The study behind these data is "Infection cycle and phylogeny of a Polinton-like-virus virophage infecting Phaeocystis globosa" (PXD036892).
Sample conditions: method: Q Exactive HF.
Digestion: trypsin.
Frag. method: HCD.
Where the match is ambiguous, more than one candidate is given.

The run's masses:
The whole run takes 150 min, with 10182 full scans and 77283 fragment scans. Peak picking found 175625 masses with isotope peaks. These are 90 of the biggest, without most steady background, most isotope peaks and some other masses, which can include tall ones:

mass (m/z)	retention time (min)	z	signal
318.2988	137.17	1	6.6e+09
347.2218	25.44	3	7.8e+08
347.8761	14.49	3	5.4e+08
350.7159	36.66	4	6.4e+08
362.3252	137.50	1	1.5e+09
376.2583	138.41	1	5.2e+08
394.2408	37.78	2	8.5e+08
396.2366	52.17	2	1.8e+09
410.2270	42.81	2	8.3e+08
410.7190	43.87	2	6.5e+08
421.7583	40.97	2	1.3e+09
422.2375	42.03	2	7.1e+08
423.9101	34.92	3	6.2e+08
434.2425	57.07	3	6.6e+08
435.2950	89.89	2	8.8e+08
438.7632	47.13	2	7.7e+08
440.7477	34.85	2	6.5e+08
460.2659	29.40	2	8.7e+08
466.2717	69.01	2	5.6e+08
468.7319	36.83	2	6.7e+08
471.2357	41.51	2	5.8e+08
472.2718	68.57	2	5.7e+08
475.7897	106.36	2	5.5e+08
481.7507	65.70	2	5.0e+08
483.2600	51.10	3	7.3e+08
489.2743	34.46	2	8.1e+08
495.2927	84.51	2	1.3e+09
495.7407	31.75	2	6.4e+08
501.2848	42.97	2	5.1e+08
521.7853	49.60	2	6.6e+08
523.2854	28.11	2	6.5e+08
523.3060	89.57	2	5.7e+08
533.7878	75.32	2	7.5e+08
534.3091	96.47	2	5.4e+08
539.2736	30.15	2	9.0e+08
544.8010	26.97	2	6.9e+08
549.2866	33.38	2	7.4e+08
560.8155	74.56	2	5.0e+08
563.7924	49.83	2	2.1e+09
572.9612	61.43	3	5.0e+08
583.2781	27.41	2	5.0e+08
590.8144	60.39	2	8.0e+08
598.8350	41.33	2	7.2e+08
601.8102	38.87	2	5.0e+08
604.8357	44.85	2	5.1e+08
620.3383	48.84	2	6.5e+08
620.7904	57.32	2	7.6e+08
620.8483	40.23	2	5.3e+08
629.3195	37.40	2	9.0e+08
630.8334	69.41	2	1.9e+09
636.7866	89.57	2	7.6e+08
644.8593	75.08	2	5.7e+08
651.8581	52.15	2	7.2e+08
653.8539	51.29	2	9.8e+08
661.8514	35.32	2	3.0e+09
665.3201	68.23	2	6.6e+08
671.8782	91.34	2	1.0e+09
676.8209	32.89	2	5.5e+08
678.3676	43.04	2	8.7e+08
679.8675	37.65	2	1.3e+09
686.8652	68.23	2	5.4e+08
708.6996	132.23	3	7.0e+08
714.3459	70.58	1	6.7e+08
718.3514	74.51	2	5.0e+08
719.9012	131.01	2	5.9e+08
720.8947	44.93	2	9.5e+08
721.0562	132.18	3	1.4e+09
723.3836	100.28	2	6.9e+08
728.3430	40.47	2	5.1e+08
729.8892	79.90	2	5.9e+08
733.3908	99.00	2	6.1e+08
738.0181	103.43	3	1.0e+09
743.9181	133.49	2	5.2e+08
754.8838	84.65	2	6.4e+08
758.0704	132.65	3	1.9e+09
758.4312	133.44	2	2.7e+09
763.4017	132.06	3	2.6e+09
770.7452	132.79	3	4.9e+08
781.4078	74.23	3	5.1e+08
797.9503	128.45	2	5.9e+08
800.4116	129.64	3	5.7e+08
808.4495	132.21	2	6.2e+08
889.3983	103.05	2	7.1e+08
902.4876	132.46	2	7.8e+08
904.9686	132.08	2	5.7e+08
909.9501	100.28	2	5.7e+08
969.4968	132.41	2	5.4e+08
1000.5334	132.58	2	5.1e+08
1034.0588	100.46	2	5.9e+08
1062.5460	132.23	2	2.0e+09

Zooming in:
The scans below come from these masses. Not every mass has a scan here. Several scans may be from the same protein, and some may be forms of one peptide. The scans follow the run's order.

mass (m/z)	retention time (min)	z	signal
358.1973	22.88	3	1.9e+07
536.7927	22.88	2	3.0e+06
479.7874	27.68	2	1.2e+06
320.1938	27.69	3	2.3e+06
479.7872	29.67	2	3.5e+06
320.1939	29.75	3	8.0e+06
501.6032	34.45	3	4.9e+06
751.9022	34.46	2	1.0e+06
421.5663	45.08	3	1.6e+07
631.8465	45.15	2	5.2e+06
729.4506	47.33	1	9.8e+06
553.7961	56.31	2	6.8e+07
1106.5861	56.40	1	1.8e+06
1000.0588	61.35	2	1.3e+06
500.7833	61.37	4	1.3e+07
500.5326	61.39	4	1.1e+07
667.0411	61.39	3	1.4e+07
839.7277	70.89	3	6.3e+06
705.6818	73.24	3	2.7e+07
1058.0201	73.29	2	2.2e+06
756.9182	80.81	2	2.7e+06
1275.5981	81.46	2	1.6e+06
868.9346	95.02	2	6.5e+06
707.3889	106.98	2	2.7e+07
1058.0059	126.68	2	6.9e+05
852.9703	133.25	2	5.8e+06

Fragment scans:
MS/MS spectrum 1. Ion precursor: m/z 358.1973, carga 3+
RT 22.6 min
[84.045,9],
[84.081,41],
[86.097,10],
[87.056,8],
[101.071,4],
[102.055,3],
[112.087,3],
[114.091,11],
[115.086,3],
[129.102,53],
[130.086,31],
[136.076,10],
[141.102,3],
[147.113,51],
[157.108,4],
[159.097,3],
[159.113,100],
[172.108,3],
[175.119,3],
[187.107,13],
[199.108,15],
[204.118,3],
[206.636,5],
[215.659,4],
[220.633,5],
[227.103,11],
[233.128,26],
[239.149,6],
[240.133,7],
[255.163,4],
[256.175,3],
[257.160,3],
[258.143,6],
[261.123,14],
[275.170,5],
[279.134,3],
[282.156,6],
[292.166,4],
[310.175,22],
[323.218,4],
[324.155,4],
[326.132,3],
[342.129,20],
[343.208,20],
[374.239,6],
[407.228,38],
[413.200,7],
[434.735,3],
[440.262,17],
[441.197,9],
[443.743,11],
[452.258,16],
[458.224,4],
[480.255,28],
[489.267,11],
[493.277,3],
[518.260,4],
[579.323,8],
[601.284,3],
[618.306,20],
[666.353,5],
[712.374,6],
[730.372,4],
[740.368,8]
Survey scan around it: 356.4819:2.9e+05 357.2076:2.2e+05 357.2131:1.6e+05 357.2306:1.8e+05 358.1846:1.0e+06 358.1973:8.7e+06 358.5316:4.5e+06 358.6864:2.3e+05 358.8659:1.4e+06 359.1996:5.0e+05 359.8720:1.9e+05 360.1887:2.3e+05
Likeliest peptide: SVRPPEPYK
Certainty: 99%
Assigned peaks: 147.113 [y1]; 310.175 [y2]; 407.228 [y3]; 204.118 [y3²⁺]; 730.372 [y6]; 443.743 [y7²⁺]; 493.277 [y8²⁺]; 187.107 [b2]; 343.208 [b3]; 172.108 [b3²⁺]; 440.262 [b4]; 220.633 [b4²⁺]; 666.353 [b6]; 129.102 [y1-H2O]; 130.086 [y1-NH3]; 292.166 [y2-H2O]; 518.260 [y4-H2O]; 712.374 [y6-H2O]; 434.735 [y7-H2O²⁺]; 159.113 [a2]; 199.108 [internal PE-CO]; 227.103 [internal PE]; 233.128 [internal PY-CO]; 256.175 [internal VR]; 261.123 [internal PY]; 324.155 [internal PPE]; 480.255 [internal RPPE]; 84.045 [Imm-E-H2O]; 84.081 [Imm-K-NH3]; 102.055 [Imm-E]; 112.087 [Imm-R-NH3]; 136.076 [Imm-Y]

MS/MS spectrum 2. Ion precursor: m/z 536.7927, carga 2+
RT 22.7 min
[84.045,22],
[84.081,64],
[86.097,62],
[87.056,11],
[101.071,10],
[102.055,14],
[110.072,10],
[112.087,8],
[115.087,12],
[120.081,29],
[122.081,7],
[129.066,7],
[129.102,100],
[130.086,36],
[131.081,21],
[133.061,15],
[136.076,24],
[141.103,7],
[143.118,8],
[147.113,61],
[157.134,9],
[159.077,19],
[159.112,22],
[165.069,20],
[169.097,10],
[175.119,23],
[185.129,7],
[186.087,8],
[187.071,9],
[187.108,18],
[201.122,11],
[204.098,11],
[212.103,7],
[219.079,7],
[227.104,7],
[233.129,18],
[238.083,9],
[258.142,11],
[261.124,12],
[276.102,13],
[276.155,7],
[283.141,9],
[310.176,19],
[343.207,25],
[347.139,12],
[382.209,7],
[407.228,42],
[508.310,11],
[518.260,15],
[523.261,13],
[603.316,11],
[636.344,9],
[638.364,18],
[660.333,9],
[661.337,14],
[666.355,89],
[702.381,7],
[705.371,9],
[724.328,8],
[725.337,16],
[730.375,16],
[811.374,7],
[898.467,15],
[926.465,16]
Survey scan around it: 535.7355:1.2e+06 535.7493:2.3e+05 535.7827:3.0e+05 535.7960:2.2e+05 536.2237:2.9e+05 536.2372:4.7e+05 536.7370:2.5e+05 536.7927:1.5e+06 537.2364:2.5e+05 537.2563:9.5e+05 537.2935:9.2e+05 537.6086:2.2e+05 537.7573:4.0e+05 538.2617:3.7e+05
The same neutral mass as scan 1, at another charge and at about the same time. Recurring here: that scan's b2, b3, b6, y1, y2, y3 and y6.
Likeliest peptide: SVRPPEPYK
Certainty: 99%
Assigned peaks: 147.113 [y1]; 310.176 [y2]; 407.228 [y3]; 730.375 [y6]; 187.108 [b2]; 343.207 [b3]; 666.355 [b6]; 382.209 [b7²⁺]; 926.465 [b8]; 129.102 [y1-H2O]; 130.086 [y1-NH3]; 518.260 [y4-H2O]; 169.097 [b2-H2O]; 159.112 [a2]; 638.364 [a6]; 84.045 [Imm-E-H2O]; 84.081 [Imm-K-NH3]; 102.055 [Imm-E]; 112.087 [Imm-R-NH3]; 136.076 [Imm-Y]

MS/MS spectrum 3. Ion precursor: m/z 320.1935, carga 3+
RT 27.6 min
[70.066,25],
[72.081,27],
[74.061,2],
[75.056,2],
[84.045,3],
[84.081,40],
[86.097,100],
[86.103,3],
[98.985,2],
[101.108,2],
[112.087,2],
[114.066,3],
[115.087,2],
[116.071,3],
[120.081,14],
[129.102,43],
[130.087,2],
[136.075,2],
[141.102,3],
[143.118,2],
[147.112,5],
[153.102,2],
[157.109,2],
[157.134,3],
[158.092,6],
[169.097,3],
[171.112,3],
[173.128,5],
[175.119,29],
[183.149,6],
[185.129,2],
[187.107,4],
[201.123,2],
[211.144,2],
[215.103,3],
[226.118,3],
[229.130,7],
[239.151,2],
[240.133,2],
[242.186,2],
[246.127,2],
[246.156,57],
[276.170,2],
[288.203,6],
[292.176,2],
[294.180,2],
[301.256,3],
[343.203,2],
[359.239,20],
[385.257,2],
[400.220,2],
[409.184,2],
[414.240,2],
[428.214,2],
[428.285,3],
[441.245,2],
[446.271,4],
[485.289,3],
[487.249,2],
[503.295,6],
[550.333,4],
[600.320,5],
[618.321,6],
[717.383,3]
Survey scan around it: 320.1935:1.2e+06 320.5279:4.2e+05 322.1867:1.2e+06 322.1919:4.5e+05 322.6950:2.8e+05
Likeliest peptide: LKVN[+0.9840]GSLAR
Certainty: 98%
Assigned peaks: 175.119 [y1]; 246.156 [y2]; 359.239 [y3]; 446.271 [y4]; 503.295 [y5]; 618.321 [y6]; 717.383 [y7]; 242.186 [b2]; 157.109 [y1-H2O]; 158.092 [y1-NH3]; 229.130 [y2-NH3]; 414.240 [y8-H2O²⁺]; 157.134 [internal LA-CO]; 173.128 [internal SL-CO]; 185.129 [internal LA]; 187.107 [internal VN[+0.9840]-CO]; 201.123 [internal SL]; 215.103 [internal VN[+0.9840]]; 400.220 [internal KVN[+0.9840]G]; 72.081 [Imm-V]; 84.081 [Imm-K-NH3]; 86.097 [Imm-L/I]; 101.108 [Imm-K]; 112.087 [Imm-R-NH3]

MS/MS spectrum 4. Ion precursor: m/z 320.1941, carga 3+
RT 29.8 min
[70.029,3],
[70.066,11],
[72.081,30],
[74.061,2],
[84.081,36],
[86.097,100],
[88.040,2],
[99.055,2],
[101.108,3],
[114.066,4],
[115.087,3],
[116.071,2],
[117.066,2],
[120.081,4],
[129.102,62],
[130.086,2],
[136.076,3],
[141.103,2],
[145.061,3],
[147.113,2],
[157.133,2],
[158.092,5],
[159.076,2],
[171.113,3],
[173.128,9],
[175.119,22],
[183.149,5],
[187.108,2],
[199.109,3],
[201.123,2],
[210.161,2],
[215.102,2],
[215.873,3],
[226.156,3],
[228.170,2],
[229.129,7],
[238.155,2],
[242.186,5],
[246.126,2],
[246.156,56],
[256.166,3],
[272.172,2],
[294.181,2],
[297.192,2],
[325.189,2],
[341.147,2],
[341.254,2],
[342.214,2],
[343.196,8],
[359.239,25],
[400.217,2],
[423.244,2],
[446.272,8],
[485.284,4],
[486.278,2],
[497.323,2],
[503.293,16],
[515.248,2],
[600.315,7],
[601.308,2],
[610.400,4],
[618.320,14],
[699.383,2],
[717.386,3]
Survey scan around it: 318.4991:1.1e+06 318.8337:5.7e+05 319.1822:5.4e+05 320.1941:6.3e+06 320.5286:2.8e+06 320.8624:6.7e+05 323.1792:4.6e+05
Same precursor as scan 3, but 2 min later. Recurring here: that scan's b2, y1, y2, y3, y4, y5, y6 and y7.
Likeliest peptide: LKVN[+0.9840]GSLAR
Certainty: 99%
Assigned peaks: 175.119 [y1]; 246.156 [y2]; 359.239 [y3]; 446.272 [y4]; 503.293 [y5]; 618.320 [y6]; 717.386 [y7]; 423.244 [y8²⁺]; 242.186 [b2]; 341.254 [b3]; 158.092 [y1-NH3]; 229.129 [y2-NH3]; 342.214 [y3-NH3]; 485.284 [y5-H2O]; 600.315 [y6-H2O]; 699.383 [y7-H2O]; 117.066 [internal GS-CO]; 145.061 [internal GS]; 173.128 [internal SL-CO]; 187.108 [internal VN[+0.9840]-CO]; 201.123 [internal SL]; 215.102 [internal VN[+0.9840]]; 228.170 [internal KV]; 343.196 [internal KVN[+0.9840]]; 400.217 [internal KVN[+0.9840]G]; 72.081 [Imm-V]; 84.081 [Imm-K-NH3]; 86.097 [Imm-L/I]; 101.108 [Imm-K]

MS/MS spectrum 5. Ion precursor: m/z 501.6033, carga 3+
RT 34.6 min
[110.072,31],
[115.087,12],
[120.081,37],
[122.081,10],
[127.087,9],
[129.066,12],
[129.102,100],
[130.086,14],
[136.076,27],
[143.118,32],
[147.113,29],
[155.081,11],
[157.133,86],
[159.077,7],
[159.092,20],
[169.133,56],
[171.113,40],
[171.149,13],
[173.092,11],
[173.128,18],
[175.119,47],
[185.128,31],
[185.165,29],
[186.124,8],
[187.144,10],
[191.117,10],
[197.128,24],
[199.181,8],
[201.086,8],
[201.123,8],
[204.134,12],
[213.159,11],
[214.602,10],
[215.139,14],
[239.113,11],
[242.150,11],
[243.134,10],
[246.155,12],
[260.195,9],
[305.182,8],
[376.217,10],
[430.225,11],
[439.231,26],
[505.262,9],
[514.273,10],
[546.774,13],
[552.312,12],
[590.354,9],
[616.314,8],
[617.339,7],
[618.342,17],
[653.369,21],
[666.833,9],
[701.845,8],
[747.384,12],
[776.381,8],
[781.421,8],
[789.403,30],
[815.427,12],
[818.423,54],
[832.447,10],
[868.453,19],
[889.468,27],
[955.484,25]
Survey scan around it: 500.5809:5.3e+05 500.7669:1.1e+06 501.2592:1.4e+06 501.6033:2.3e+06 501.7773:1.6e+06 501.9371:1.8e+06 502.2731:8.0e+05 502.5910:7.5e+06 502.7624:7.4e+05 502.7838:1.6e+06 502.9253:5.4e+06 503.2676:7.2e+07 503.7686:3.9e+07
Likeliest peptide: PVLTHSSQTIYTR
Certainty: 99%
Assigned peaks: 175.119 [y1]; 439.231 [y3]; 552.312 [y4]; 653.369 [y5]; 781.421 [y6]; 868.453 [y7]; 955.484 [y8]; 546.774 [y9²⁺]; 197.128 [b2]; 617.339 [b6-H2O]; 169.133 [a2]; 110.072 [Imm-H]; 136.076 [Imm-Y]

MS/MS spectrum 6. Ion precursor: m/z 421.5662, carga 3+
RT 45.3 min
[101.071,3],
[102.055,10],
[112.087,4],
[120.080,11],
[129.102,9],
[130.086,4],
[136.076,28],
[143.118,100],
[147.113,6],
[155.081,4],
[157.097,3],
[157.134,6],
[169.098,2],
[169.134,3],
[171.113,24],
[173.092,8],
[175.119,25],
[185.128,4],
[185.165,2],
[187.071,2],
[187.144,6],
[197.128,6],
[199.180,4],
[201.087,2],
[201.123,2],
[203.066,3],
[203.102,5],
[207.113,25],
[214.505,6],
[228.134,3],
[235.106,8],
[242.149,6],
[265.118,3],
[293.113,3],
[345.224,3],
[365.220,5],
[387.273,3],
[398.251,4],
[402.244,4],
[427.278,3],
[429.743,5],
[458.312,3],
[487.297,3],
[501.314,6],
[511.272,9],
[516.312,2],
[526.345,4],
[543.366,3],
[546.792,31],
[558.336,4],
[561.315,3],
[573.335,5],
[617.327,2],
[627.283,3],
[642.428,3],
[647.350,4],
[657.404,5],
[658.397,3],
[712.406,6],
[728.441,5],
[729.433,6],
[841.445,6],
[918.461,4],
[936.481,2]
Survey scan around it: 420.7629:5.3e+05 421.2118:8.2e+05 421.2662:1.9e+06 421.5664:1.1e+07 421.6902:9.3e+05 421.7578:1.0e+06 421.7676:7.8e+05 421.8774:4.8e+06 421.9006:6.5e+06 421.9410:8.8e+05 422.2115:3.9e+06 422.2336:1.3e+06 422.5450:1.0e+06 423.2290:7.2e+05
Likeliest peptide: GIAYEGEVIRR
Certainty: 99%
Assigned peaks: 175.119 [y1]; 543.366 [y4]; 729.433 [y6]; 365.220 [y6²⁺]; 429.743 [y7²⁺]; 511.272 [y8²⁺]; 546.792 [y9²⁺]; 171.113 [b2]; 242.149 [b3]; 427.278 [y3-NH3]; 526.345 [y4-NH3]; 712.406 [y6-NH3]; 841.445 [y7-NH3]; 143.118 [a2]; 157.134 [internal IA-CO]; 185.128 [internal IA]; 187.071 [internal EG]; 207.113 [internal AY-CO]; 235.106 [internal AY]; 265.118 [internal YE-CO]; 293.113 [internal YE]; 102.055 [Imm-E]; 112.087 [Imm-R-NH3]; 136.076 [Imm-Y]

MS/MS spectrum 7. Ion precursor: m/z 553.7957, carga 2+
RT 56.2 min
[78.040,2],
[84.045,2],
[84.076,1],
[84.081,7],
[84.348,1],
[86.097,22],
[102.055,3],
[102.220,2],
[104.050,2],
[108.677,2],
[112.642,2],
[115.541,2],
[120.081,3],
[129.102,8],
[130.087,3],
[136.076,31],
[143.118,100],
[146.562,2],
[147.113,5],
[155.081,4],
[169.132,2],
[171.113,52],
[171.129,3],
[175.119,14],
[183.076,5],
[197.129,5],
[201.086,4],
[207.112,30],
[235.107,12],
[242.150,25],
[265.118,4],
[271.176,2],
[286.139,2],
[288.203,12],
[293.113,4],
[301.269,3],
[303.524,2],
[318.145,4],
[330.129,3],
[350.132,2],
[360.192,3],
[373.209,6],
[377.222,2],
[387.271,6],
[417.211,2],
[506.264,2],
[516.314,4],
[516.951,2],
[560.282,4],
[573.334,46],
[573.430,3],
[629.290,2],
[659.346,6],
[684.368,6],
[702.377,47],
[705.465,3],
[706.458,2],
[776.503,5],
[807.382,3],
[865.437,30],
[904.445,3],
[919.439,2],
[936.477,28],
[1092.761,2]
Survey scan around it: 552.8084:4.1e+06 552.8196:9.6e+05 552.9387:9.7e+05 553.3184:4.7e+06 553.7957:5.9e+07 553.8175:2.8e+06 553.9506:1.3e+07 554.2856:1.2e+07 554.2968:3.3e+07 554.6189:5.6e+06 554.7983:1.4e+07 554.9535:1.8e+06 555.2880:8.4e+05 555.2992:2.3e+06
Relative to scan 6, this peptide measures about 156.10 Da lighter. Shared peaks include that scan's b2, b3 and y1. Shifted by that mass: scan 6's y4 to 387.271 (y3 here), y6 to 573.334 (y5 here).
Likeliest peptide: GIAYEGEVIR
Certainty: 99%
Assigned peaks: 175.119 [y1]; 288.203 [y2]; 387.271 [y3]; 516.314 [y4]; 573.334 [y5]; 702.377 [y6]; 865.437 [y7]; 936.477 [y8]; 171.113 [b2]; 242.150 [b3]; 271.176 [y2-NH3]; 684.368 [y6-H2O]; 143.118 [a2]; 207.112 [internal AY-CO]; 235.107 [internal AY]; 265.118 [internal YE-CO]; 286.139 [internal GEV]; 293.113 [internal YE]; 350.132 [internal YEG]; 84.045 [Imm-E-H2O]; 86.097 [Imm-L/I]; 102.055 [Imm-E]; 136.076 [Imm-Y]

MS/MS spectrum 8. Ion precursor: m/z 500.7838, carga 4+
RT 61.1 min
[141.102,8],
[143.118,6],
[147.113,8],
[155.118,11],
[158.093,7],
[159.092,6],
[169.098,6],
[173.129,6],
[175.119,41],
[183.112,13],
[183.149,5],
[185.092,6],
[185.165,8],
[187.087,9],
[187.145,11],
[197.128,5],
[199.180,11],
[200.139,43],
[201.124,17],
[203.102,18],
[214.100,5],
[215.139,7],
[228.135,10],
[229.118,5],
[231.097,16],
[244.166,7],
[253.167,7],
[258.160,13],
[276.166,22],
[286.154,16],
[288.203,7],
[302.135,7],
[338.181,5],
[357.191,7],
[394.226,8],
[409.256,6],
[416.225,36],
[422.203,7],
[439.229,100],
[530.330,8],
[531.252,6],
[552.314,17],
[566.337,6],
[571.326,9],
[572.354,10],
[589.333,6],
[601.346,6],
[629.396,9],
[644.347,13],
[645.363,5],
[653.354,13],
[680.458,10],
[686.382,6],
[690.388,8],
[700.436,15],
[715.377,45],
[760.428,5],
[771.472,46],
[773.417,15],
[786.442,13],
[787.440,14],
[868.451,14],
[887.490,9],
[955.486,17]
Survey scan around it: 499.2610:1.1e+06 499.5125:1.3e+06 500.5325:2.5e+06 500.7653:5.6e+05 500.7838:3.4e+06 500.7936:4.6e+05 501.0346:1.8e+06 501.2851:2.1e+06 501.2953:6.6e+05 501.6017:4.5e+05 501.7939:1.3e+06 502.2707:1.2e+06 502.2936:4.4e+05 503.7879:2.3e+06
Likeliest peptide: NLIRPVLTHSSQTIYTR as its M+1 isotope
Certainty: 99%
Assigned peaks: 175.119 [y1]; 276.166 [y2]; 439.229 [y3]; 552.314 [y4]; 653.354 [y5]; 868.451 [y7]; 955.486 [y8]; 228.135 [b2]; 566.337 [b10²⁺]; 158.093 [y1-NH3]; 258.160 [y2-H2O]; 422.203 [y3-NH3]; 200.139 [a2]

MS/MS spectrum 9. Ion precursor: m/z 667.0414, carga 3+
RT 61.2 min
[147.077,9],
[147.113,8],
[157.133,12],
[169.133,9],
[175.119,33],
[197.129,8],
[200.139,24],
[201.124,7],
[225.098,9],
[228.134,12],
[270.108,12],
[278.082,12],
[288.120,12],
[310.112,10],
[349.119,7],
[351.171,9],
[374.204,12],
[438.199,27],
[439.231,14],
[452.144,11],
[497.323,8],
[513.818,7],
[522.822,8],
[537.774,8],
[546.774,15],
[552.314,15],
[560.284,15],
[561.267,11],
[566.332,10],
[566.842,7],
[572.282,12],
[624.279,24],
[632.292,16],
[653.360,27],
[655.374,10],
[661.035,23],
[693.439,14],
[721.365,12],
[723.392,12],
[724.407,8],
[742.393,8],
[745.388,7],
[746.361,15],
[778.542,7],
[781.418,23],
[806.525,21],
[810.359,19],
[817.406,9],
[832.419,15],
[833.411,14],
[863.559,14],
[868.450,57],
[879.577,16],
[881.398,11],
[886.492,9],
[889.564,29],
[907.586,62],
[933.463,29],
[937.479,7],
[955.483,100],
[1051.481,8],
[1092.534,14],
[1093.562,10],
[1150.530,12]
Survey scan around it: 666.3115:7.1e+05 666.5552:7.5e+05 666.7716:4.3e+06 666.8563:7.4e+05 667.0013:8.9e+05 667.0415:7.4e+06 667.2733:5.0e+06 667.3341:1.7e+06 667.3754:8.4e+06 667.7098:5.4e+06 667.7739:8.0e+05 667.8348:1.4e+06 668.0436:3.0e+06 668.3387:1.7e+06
Relative to scan 5, the neutral mass is about 496.31 Da heavier. The peaks in common include scan 5's y1, y3, y4, y5, y6, y7, y8 and y9²⁺. Shifted by that mass: that scan's b2 to 693.439 (b6 here).
Likeliest peptide: NLIRPVLTHSSQTIYTR
Certainty: 99%
Assigned peaks: 175.119 [y1]; 439.231 [y3]; 552.314 [y4]; 653.360 [y5]; 781.418 [y6]; 868.450 [y7]; 955.483 [y8]; 1092.534 [y9]; 546.774 [y9²⁺]; 886.492 [y15²⁺]; 228.134 [b2]; 497.323 [b4]; 693.439 [b6]; 806.525 [b7]; 522.822 [b9²⁺]; 566.332 [b10²⁺]; 724.407 [b13²⁺]; 937.479 [y8-H2O]; 537.774 [y9-H2O²⁺]; 889.564 [b8-H2O]; 513.818 [b9-H2O²⁺]; 200.139 [a2]; 661.035 [p-H2O³⁺]; 169.133 [internal PV-CO]; 197.129 [internal PV]; 225.098 [internal HS]

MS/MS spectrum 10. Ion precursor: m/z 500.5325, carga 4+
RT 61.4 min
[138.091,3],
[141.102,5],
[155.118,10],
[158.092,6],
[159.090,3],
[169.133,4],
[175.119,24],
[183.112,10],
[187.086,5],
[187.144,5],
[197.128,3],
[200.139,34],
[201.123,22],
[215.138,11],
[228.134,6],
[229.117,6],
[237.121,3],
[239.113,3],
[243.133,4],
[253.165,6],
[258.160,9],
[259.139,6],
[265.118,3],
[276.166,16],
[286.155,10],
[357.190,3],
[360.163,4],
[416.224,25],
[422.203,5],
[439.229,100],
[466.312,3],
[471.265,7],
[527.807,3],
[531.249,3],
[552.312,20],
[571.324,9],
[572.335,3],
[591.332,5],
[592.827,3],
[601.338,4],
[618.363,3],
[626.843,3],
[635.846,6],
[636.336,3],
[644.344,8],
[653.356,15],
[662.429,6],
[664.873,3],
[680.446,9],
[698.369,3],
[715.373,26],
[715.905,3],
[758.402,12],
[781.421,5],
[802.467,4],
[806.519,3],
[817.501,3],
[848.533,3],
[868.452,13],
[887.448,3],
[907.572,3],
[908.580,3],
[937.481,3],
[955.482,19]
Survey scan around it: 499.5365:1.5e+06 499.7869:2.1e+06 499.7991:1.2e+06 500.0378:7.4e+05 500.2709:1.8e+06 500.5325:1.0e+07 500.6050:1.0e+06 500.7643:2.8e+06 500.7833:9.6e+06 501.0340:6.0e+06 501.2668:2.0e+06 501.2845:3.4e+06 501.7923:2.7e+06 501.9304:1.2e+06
Same neutral mass as scan 9, in a different charge state and at about the same time. Recurring here: that scan's b7, y1, y3, y4, y5, y6, y7 and y8.
Likeliest peptide: NLIRPVLTHSSQTIYTR
Certainty: 99%
Assigned peaks: 175.119 [y1]; 276.166 [y2]; 439.229 [y3]; 552.312 [y4]; 653.356 [y5]; 781.421 [y6]; 868.452 [y7]; 955.482 [y8]; 591.332 [y15³⁺]; 228.134 [b2]; 806.519 [b7]; 907.572 [b8]; 158.092 [y1-NH3]; 259.139 [y2-NH3]; 422.203 [y3-NH3]; 636.336 [y5-NH3]; 937.481 [y8-H2O]; 601.338 [b11-NH3²⁺]; 664.873 [b12-H2O²⁺]; 200.139 [a2]; 169.133 [internal PV-CO]; 187.144 [internal LT-CO]; 197.128 [internal PV]; 215.138 [internal LT]; 237.121 [internal YT-CO]; 239.113 [internal TH]; 265.118 [internal YT]; 466.312 [internal IRPV]; 908.580 [b8 isotope]

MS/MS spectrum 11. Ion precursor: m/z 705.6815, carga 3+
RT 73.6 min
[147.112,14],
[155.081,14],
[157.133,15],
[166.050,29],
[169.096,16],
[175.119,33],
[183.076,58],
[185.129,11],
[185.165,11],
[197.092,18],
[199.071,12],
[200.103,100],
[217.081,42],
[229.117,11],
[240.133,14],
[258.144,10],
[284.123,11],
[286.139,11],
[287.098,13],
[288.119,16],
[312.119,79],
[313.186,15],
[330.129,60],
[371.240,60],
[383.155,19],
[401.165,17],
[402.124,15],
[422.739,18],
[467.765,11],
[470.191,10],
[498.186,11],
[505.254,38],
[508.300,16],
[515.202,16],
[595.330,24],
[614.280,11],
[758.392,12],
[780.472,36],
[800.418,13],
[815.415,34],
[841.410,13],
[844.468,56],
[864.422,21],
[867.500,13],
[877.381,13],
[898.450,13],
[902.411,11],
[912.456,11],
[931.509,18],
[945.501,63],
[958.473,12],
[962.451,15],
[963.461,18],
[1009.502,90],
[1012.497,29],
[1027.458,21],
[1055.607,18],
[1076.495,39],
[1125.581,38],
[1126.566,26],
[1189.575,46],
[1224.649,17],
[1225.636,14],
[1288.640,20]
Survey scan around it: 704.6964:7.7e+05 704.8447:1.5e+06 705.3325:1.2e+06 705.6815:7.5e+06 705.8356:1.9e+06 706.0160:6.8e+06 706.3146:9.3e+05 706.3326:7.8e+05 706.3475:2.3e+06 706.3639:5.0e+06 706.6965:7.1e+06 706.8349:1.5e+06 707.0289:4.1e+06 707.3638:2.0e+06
Likeliest peptide: AQLDGNDLVLNM[+15.9949]GYSHPVR
Certainty: 99%
Assigned peaks: 175.119 [y1]; 371.240 [y3]; 508.300 [y4]; 595.330 [y5]; 758.392 [y6]; 815.415 [y7]; 962.451 [y8]; 1076.495 [y9]; 1189.575 [y10]; 1288.640 [y11]; 958.473 [y17²⁺]; 200.103 [b2]; 313.186 [b3]; 898.450 [y8-CH4SO]; 1012.497 [y9-CH4SO]; 1125.581 [y10-CH4SO]; 1224.649 [y11-CH4SO]; 183.076 [b2-NH3]; 286.139 [internal LDG]; 287.098 [internal DGN]; 402.124 [internal DGND]; 963.461 [y8 isotope]

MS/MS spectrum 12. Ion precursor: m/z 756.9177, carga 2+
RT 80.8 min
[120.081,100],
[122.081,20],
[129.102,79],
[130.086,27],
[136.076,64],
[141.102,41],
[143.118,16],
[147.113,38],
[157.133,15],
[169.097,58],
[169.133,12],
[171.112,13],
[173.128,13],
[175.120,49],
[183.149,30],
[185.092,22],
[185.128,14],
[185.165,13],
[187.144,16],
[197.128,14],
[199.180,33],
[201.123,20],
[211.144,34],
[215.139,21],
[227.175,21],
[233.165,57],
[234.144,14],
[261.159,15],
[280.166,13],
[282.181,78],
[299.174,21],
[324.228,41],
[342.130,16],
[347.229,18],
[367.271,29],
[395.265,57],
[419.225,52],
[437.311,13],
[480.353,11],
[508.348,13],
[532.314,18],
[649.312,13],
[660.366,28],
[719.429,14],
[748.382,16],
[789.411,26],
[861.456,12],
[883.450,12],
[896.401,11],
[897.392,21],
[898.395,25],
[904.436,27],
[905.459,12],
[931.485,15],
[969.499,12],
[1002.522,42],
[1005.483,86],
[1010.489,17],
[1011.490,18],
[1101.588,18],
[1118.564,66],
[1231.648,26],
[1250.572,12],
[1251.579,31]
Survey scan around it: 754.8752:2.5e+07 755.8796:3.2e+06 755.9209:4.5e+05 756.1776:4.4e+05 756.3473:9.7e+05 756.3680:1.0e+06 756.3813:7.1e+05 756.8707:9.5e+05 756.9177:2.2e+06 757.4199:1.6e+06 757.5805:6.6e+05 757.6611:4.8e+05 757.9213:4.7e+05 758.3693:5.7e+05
Likeliest peptide: APLLLTDEGAIGQSK
Certainty: 99%
Assigned peaks: 147.113 [y1]; 234.144 [y2]; 419.225 [y4]; 532.314 [y5]; 660.366 [y7]; 789.411 [y8]; 904.436 [y9]; 1005.483 [y10]; 1118.564 [y11]; 1231.648 [y12]; 169.097 [b2]; 282.181 [b3]; 395.265 [b4]; 508.348 [b5]; 129.102 [y1-H2O]; 130.086 [y1-NH3]; 141.102 [a2]; 367.271 [a4]; 480.353 [a5]; 324.228 [internal PLL]; 437.311 [internal PLLL]

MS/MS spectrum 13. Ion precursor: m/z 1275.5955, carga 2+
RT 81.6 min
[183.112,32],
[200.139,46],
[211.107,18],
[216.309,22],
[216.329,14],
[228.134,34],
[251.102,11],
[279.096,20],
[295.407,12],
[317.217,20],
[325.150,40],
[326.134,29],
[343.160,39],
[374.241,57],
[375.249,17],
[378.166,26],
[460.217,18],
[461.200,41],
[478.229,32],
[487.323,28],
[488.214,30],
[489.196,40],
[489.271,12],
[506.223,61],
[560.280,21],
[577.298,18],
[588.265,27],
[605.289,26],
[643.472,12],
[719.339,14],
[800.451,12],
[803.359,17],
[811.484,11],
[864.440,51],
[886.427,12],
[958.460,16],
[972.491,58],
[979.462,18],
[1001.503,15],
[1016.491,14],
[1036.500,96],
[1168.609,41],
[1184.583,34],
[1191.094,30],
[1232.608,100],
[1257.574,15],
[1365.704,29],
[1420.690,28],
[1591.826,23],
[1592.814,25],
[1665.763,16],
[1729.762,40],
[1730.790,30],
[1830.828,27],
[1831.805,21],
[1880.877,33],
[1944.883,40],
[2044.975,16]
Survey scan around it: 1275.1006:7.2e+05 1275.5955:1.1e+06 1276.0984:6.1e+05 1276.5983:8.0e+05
Likeliest peptide: no confident match

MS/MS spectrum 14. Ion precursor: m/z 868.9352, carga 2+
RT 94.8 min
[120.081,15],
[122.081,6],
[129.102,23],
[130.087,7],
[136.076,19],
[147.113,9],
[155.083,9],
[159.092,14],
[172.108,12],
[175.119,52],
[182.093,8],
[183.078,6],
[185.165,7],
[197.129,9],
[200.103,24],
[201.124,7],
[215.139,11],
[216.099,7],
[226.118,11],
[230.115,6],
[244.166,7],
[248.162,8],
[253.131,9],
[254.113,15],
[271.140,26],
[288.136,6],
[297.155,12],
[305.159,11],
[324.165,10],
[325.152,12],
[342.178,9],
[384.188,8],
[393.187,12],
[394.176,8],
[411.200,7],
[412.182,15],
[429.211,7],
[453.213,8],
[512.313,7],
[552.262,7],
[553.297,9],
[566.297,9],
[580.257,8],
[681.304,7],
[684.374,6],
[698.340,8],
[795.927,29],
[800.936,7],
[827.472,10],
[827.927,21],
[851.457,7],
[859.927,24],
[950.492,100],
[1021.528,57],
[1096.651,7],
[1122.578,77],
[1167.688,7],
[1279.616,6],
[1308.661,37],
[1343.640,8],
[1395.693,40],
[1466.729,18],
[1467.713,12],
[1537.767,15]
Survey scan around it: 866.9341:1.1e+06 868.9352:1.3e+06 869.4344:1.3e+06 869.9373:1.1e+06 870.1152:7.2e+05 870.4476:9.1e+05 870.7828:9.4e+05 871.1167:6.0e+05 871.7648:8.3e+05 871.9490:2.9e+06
Likeliest peptide: QAAASWTAPTSVLYDR
Certainty: 99%
Assigned peaks: 175.119 [y1]; 453.213 [y3]; 566.297 [y4]; 950.492 [y8]; 1021.528 [y9]; 1122.578 [y10]; 1308.661 [y11]; 1395.693 [y12]; 698.340 [y12²⁺]; 1466.729 [y13]; 1537.767 [y14]; 200.103 [b2]; 271.140 [b3]; 342.178 [b4]; 429.211 [b5]; 182.093 [b2-H2O]; 183.078 [b2-NH3]; 253.131 [b3-H2O]; 254.113 [b3-NH3]; 324.165 [b4-H2O]; 325.152 [b4-NH3]; 411.200 [b5-H2O]; 412.182 [b5-NH3]; 172.108 [a2]; 859.927 [p-H2O²⁺]; 230.115 [internal AAS]; 288.136 [internal WT]; 136.076 [Imm-Y]; 159.092 [Imm-W]

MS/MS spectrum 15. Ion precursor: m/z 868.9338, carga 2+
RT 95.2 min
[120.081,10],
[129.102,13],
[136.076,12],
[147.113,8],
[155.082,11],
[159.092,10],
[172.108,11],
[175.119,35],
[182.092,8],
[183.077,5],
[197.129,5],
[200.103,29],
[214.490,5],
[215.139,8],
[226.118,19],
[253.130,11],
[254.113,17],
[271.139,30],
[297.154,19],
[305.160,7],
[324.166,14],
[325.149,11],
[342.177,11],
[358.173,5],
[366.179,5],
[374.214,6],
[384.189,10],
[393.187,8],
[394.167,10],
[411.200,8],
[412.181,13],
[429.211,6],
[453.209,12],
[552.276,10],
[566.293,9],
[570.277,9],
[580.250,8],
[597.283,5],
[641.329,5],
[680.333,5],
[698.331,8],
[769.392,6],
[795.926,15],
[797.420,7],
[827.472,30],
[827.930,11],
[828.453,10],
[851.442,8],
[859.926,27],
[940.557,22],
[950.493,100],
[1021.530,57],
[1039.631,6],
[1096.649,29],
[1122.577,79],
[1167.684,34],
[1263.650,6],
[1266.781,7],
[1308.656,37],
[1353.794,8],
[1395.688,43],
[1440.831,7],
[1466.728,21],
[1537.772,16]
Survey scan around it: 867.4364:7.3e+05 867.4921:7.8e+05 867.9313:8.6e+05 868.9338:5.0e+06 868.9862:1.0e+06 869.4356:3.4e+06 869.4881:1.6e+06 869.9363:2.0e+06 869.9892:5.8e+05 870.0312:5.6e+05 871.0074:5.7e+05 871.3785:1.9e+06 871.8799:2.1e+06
The same precursor as scan 14 and at about the same time. The peaks in common include that scan's y4, y8, y9, y10, y11, y12, y13 and y14.
Likeliest peptide: QAAASWTAPTSVLYDR
Certainty: 99%
Assigned peaks: 175.119 [y1]; 453.209 [y3]; 566.293 [y4]; 950.493 [y8]; 1021.530 [y9]; 1122.577 [y10]; 1308.656 [y11]; 1395.688 [y12]; 1466.728 [y13]; 1537.772 [y14]; 769.392 [y14²⁺]; 200.103 [b2]; 271.139 [b3]; 342.177 [b4]; 429.211 [b5]; 182.092 [b2-H2O]; 183.077 [b2-NH3]; 253.130 [b3-H2O]; 254.113 [b3-NH3]; 324.166 [b4-H2O]; 325.149 [b4-NH3]; 411.200 [b5-H2O]; 412.181 [b5-NH3]; 597.283 [b6-H2O]; 698.331 [b7-H2O]; 172.108 [a2]; 859.926 [p-H2O²⁺]; 136.076 [Imm-Y]; 159.092 [Imm-W]

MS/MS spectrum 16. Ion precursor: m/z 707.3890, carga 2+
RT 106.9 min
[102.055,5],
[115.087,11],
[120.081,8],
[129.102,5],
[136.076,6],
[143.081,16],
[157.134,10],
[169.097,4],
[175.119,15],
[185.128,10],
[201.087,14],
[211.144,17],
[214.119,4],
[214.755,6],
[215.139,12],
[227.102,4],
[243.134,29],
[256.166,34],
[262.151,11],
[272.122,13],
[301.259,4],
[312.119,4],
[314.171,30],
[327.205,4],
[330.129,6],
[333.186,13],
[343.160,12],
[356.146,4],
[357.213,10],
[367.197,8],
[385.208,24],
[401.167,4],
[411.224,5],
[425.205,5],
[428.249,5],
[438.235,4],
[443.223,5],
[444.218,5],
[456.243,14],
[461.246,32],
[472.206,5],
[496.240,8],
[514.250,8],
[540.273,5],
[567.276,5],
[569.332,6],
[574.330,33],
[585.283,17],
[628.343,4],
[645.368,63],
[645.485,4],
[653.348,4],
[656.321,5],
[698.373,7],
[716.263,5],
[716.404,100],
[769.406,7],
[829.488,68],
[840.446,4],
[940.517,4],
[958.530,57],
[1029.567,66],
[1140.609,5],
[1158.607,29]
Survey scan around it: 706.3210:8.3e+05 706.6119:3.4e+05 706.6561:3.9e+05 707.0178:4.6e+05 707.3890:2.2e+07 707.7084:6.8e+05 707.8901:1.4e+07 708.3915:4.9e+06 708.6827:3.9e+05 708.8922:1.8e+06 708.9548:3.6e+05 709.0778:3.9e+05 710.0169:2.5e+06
Likeliest peptide: none found

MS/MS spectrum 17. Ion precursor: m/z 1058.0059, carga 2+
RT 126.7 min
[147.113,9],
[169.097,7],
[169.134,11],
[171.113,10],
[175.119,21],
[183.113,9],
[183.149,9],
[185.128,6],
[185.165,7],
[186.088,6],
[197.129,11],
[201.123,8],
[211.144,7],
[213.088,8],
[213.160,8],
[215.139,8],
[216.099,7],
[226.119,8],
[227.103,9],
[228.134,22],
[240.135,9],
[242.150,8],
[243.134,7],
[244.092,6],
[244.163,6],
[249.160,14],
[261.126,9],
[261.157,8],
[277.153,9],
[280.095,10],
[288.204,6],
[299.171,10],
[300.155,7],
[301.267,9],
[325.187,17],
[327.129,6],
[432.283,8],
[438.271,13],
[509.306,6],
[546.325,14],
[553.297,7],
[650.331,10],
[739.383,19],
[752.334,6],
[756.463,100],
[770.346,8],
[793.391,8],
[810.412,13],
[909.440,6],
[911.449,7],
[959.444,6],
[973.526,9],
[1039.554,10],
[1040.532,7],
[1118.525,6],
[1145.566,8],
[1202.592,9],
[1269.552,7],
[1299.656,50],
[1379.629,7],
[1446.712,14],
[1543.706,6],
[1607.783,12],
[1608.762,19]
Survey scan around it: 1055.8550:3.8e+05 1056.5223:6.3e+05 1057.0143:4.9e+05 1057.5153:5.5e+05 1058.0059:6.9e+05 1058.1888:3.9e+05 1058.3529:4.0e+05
Likeliest peptide: none found

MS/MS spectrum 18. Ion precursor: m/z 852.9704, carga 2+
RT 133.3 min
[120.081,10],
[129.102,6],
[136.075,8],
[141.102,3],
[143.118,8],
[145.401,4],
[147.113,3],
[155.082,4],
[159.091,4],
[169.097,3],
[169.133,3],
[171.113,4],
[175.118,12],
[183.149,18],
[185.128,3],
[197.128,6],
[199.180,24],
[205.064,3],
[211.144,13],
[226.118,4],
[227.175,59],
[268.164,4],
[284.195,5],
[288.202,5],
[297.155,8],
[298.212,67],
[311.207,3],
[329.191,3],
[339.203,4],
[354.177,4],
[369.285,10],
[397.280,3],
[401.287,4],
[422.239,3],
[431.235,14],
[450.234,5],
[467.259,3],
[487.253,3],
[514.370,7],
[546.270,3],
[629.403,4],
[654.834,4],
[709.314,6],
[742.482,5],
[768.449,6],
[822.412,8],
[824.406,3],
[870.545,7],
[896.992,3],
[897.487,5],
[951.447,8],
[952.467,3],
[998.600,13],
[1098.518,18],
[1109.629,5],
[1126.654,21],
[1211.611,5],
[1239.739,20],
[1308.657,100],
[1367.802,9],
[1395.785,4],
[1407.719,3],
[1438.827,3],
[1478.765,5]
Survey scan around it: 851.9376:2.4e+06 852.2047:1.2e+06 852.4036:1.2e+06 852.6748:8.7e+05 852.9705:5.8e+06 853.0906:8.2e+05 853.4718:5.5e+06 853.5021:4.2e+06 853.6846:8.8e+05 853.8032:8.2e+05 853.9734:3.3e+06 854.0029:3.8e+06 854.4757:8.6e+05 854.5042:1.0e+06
Likeliest peptide: LLAVPIFELYDNAAR
Certainty: 99%
Assigned peaks: 175.118 [y1]; 431.235 [y4]; 546.270 [y5]; 709.314 [y6]; 822.412 [y7]; 951.447 [y8]; 1098.518 [y9]; 1211.611 [y10]; 1308.657 [y11]; 654.834 [y11²⁺]; 1407.719 [y12]; 1478.765 [y13]; 227.175 [b2]; 298.212 [b3]; 397.280 [b4]; 199.180 [a2]; 369.285 [a4]; 143.118 [internal AV-CO]; 169.133 [internal VP-CO]; 171.113 [internal AV]; 183.149 [internal PI-CO]; 185.128 [internal LA]; 197.128 [internal VP]; 211.144 [internal PI]; 268.164 [internal AVP]; 284.195 [internal LAV]; 487.253 [internal PIFE]; 120.081 [Imm-F]; 136.075 [Imm-Y]

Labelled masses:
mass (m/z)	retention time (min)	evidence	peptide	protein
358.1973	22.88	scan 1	SVRPPEPYK	rpl6
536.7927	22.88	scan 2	SVRPPEPYK	rpl6
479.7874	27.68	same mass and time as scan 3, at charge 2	LKVN[+0.9840]GSLAR	40S ribosomal protein S25 (A0A7S0HUB8)
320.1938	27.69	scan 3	LKVN[+0.9840]GSLAR	40S ribosomal protein S25 (A0A7S0HUB8)
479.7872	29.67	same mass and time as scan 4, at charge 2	LKVN[+0.9840]GSLAR	40S ribosomal protein S25 (A0A7S0HUB8)
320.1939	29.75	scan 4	LKVN[+0.9840]GSLAR	40S ribosomal protein S25 (A0A7S0HUB8)
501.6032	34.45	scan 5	PVLTHSSQTIYTR	40S ribosomal protein S25 (A0A7S0HUB8)
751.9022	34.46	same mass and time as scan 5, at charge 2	PVLTHSSQTIYTR	40S ribosomal protein S25 (A0A7S0HUB8)
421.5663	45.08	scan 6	GIAYEGEVIRR	rpl6
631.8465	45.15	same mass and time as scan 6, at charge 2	GIAYEGEVIRR	rpl6
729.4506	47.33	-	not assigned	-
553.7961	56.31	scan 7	GIAYEGEVIR	rpl6
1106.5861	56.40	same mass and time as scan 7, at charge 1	GIAYEGEVIR	rpl6
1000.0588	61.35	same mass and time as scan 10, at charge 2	NLIRPVLTHSSQTIYTR	40S ribosomal protein S25 (A0A7S0HUB8)
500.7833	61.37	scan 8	NLIRPVLTHSSQTIYTR as its M+1 isotope	40S ribosomal protein S25 (A0A7S0HUB8)
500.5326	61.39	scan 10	NLIRPVLTHSSQTIYTR	40S ribosomal protein S25 (A0A7S0HUB8)
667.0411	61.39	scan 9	NLIRPVLTHSSQTIYTR	40S ribosomal protein S25 (A0A7S0HUB8)
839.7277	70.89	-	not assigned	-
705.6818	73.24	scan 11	AQLDGNDLVLNM[+15.9949]GYSHPVR	rpl6
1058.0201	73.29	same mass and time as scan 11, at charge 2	AQLDGNDLVLNM[+15.9949]GYSHPVR	rpl6
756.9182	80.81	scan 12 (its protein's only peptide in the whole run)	APLLLTDEGAIGQSK	GST N-terminal domain-containing protein (A0A7S0HJT3) (rests on one peptide)
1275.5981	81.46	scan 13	not assigned	-
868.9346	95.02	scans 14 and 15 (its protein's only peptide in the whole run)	QAAASWTAPTSVLYDR	Uncharacterized protein (A0A7S0HWN6) (rests on one peptide)
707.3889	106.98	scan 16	not assigned	-
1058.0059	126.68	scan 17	not assigned	-
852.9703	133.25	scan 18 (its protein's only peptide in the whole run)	LLAVPIFELYDNAAR	Cleavage and polyadenylation specificity factor subunit 5 (A0A7S0F0I2) (rests on one peptide)

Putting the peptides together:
- Scans 1, 2, 6, 7 and 11: 4 peptides of Large ribosomal subunit protein uL6c (rpl6, R9ZVK2, Phaeocystis globosa). These scans cover residues 98-116, 152-160 and 163-173 of its 180 residues.
- Scans 3, 4, 5, 8, 9 and 10: 3 peptides of 40S ribosomal protein S25 (PANT1444_LOCUS14758, A0A7S0HUB8, Phaeocystis antarctica). These scans cover residues 87-95 and 105-121 of its 125 residues.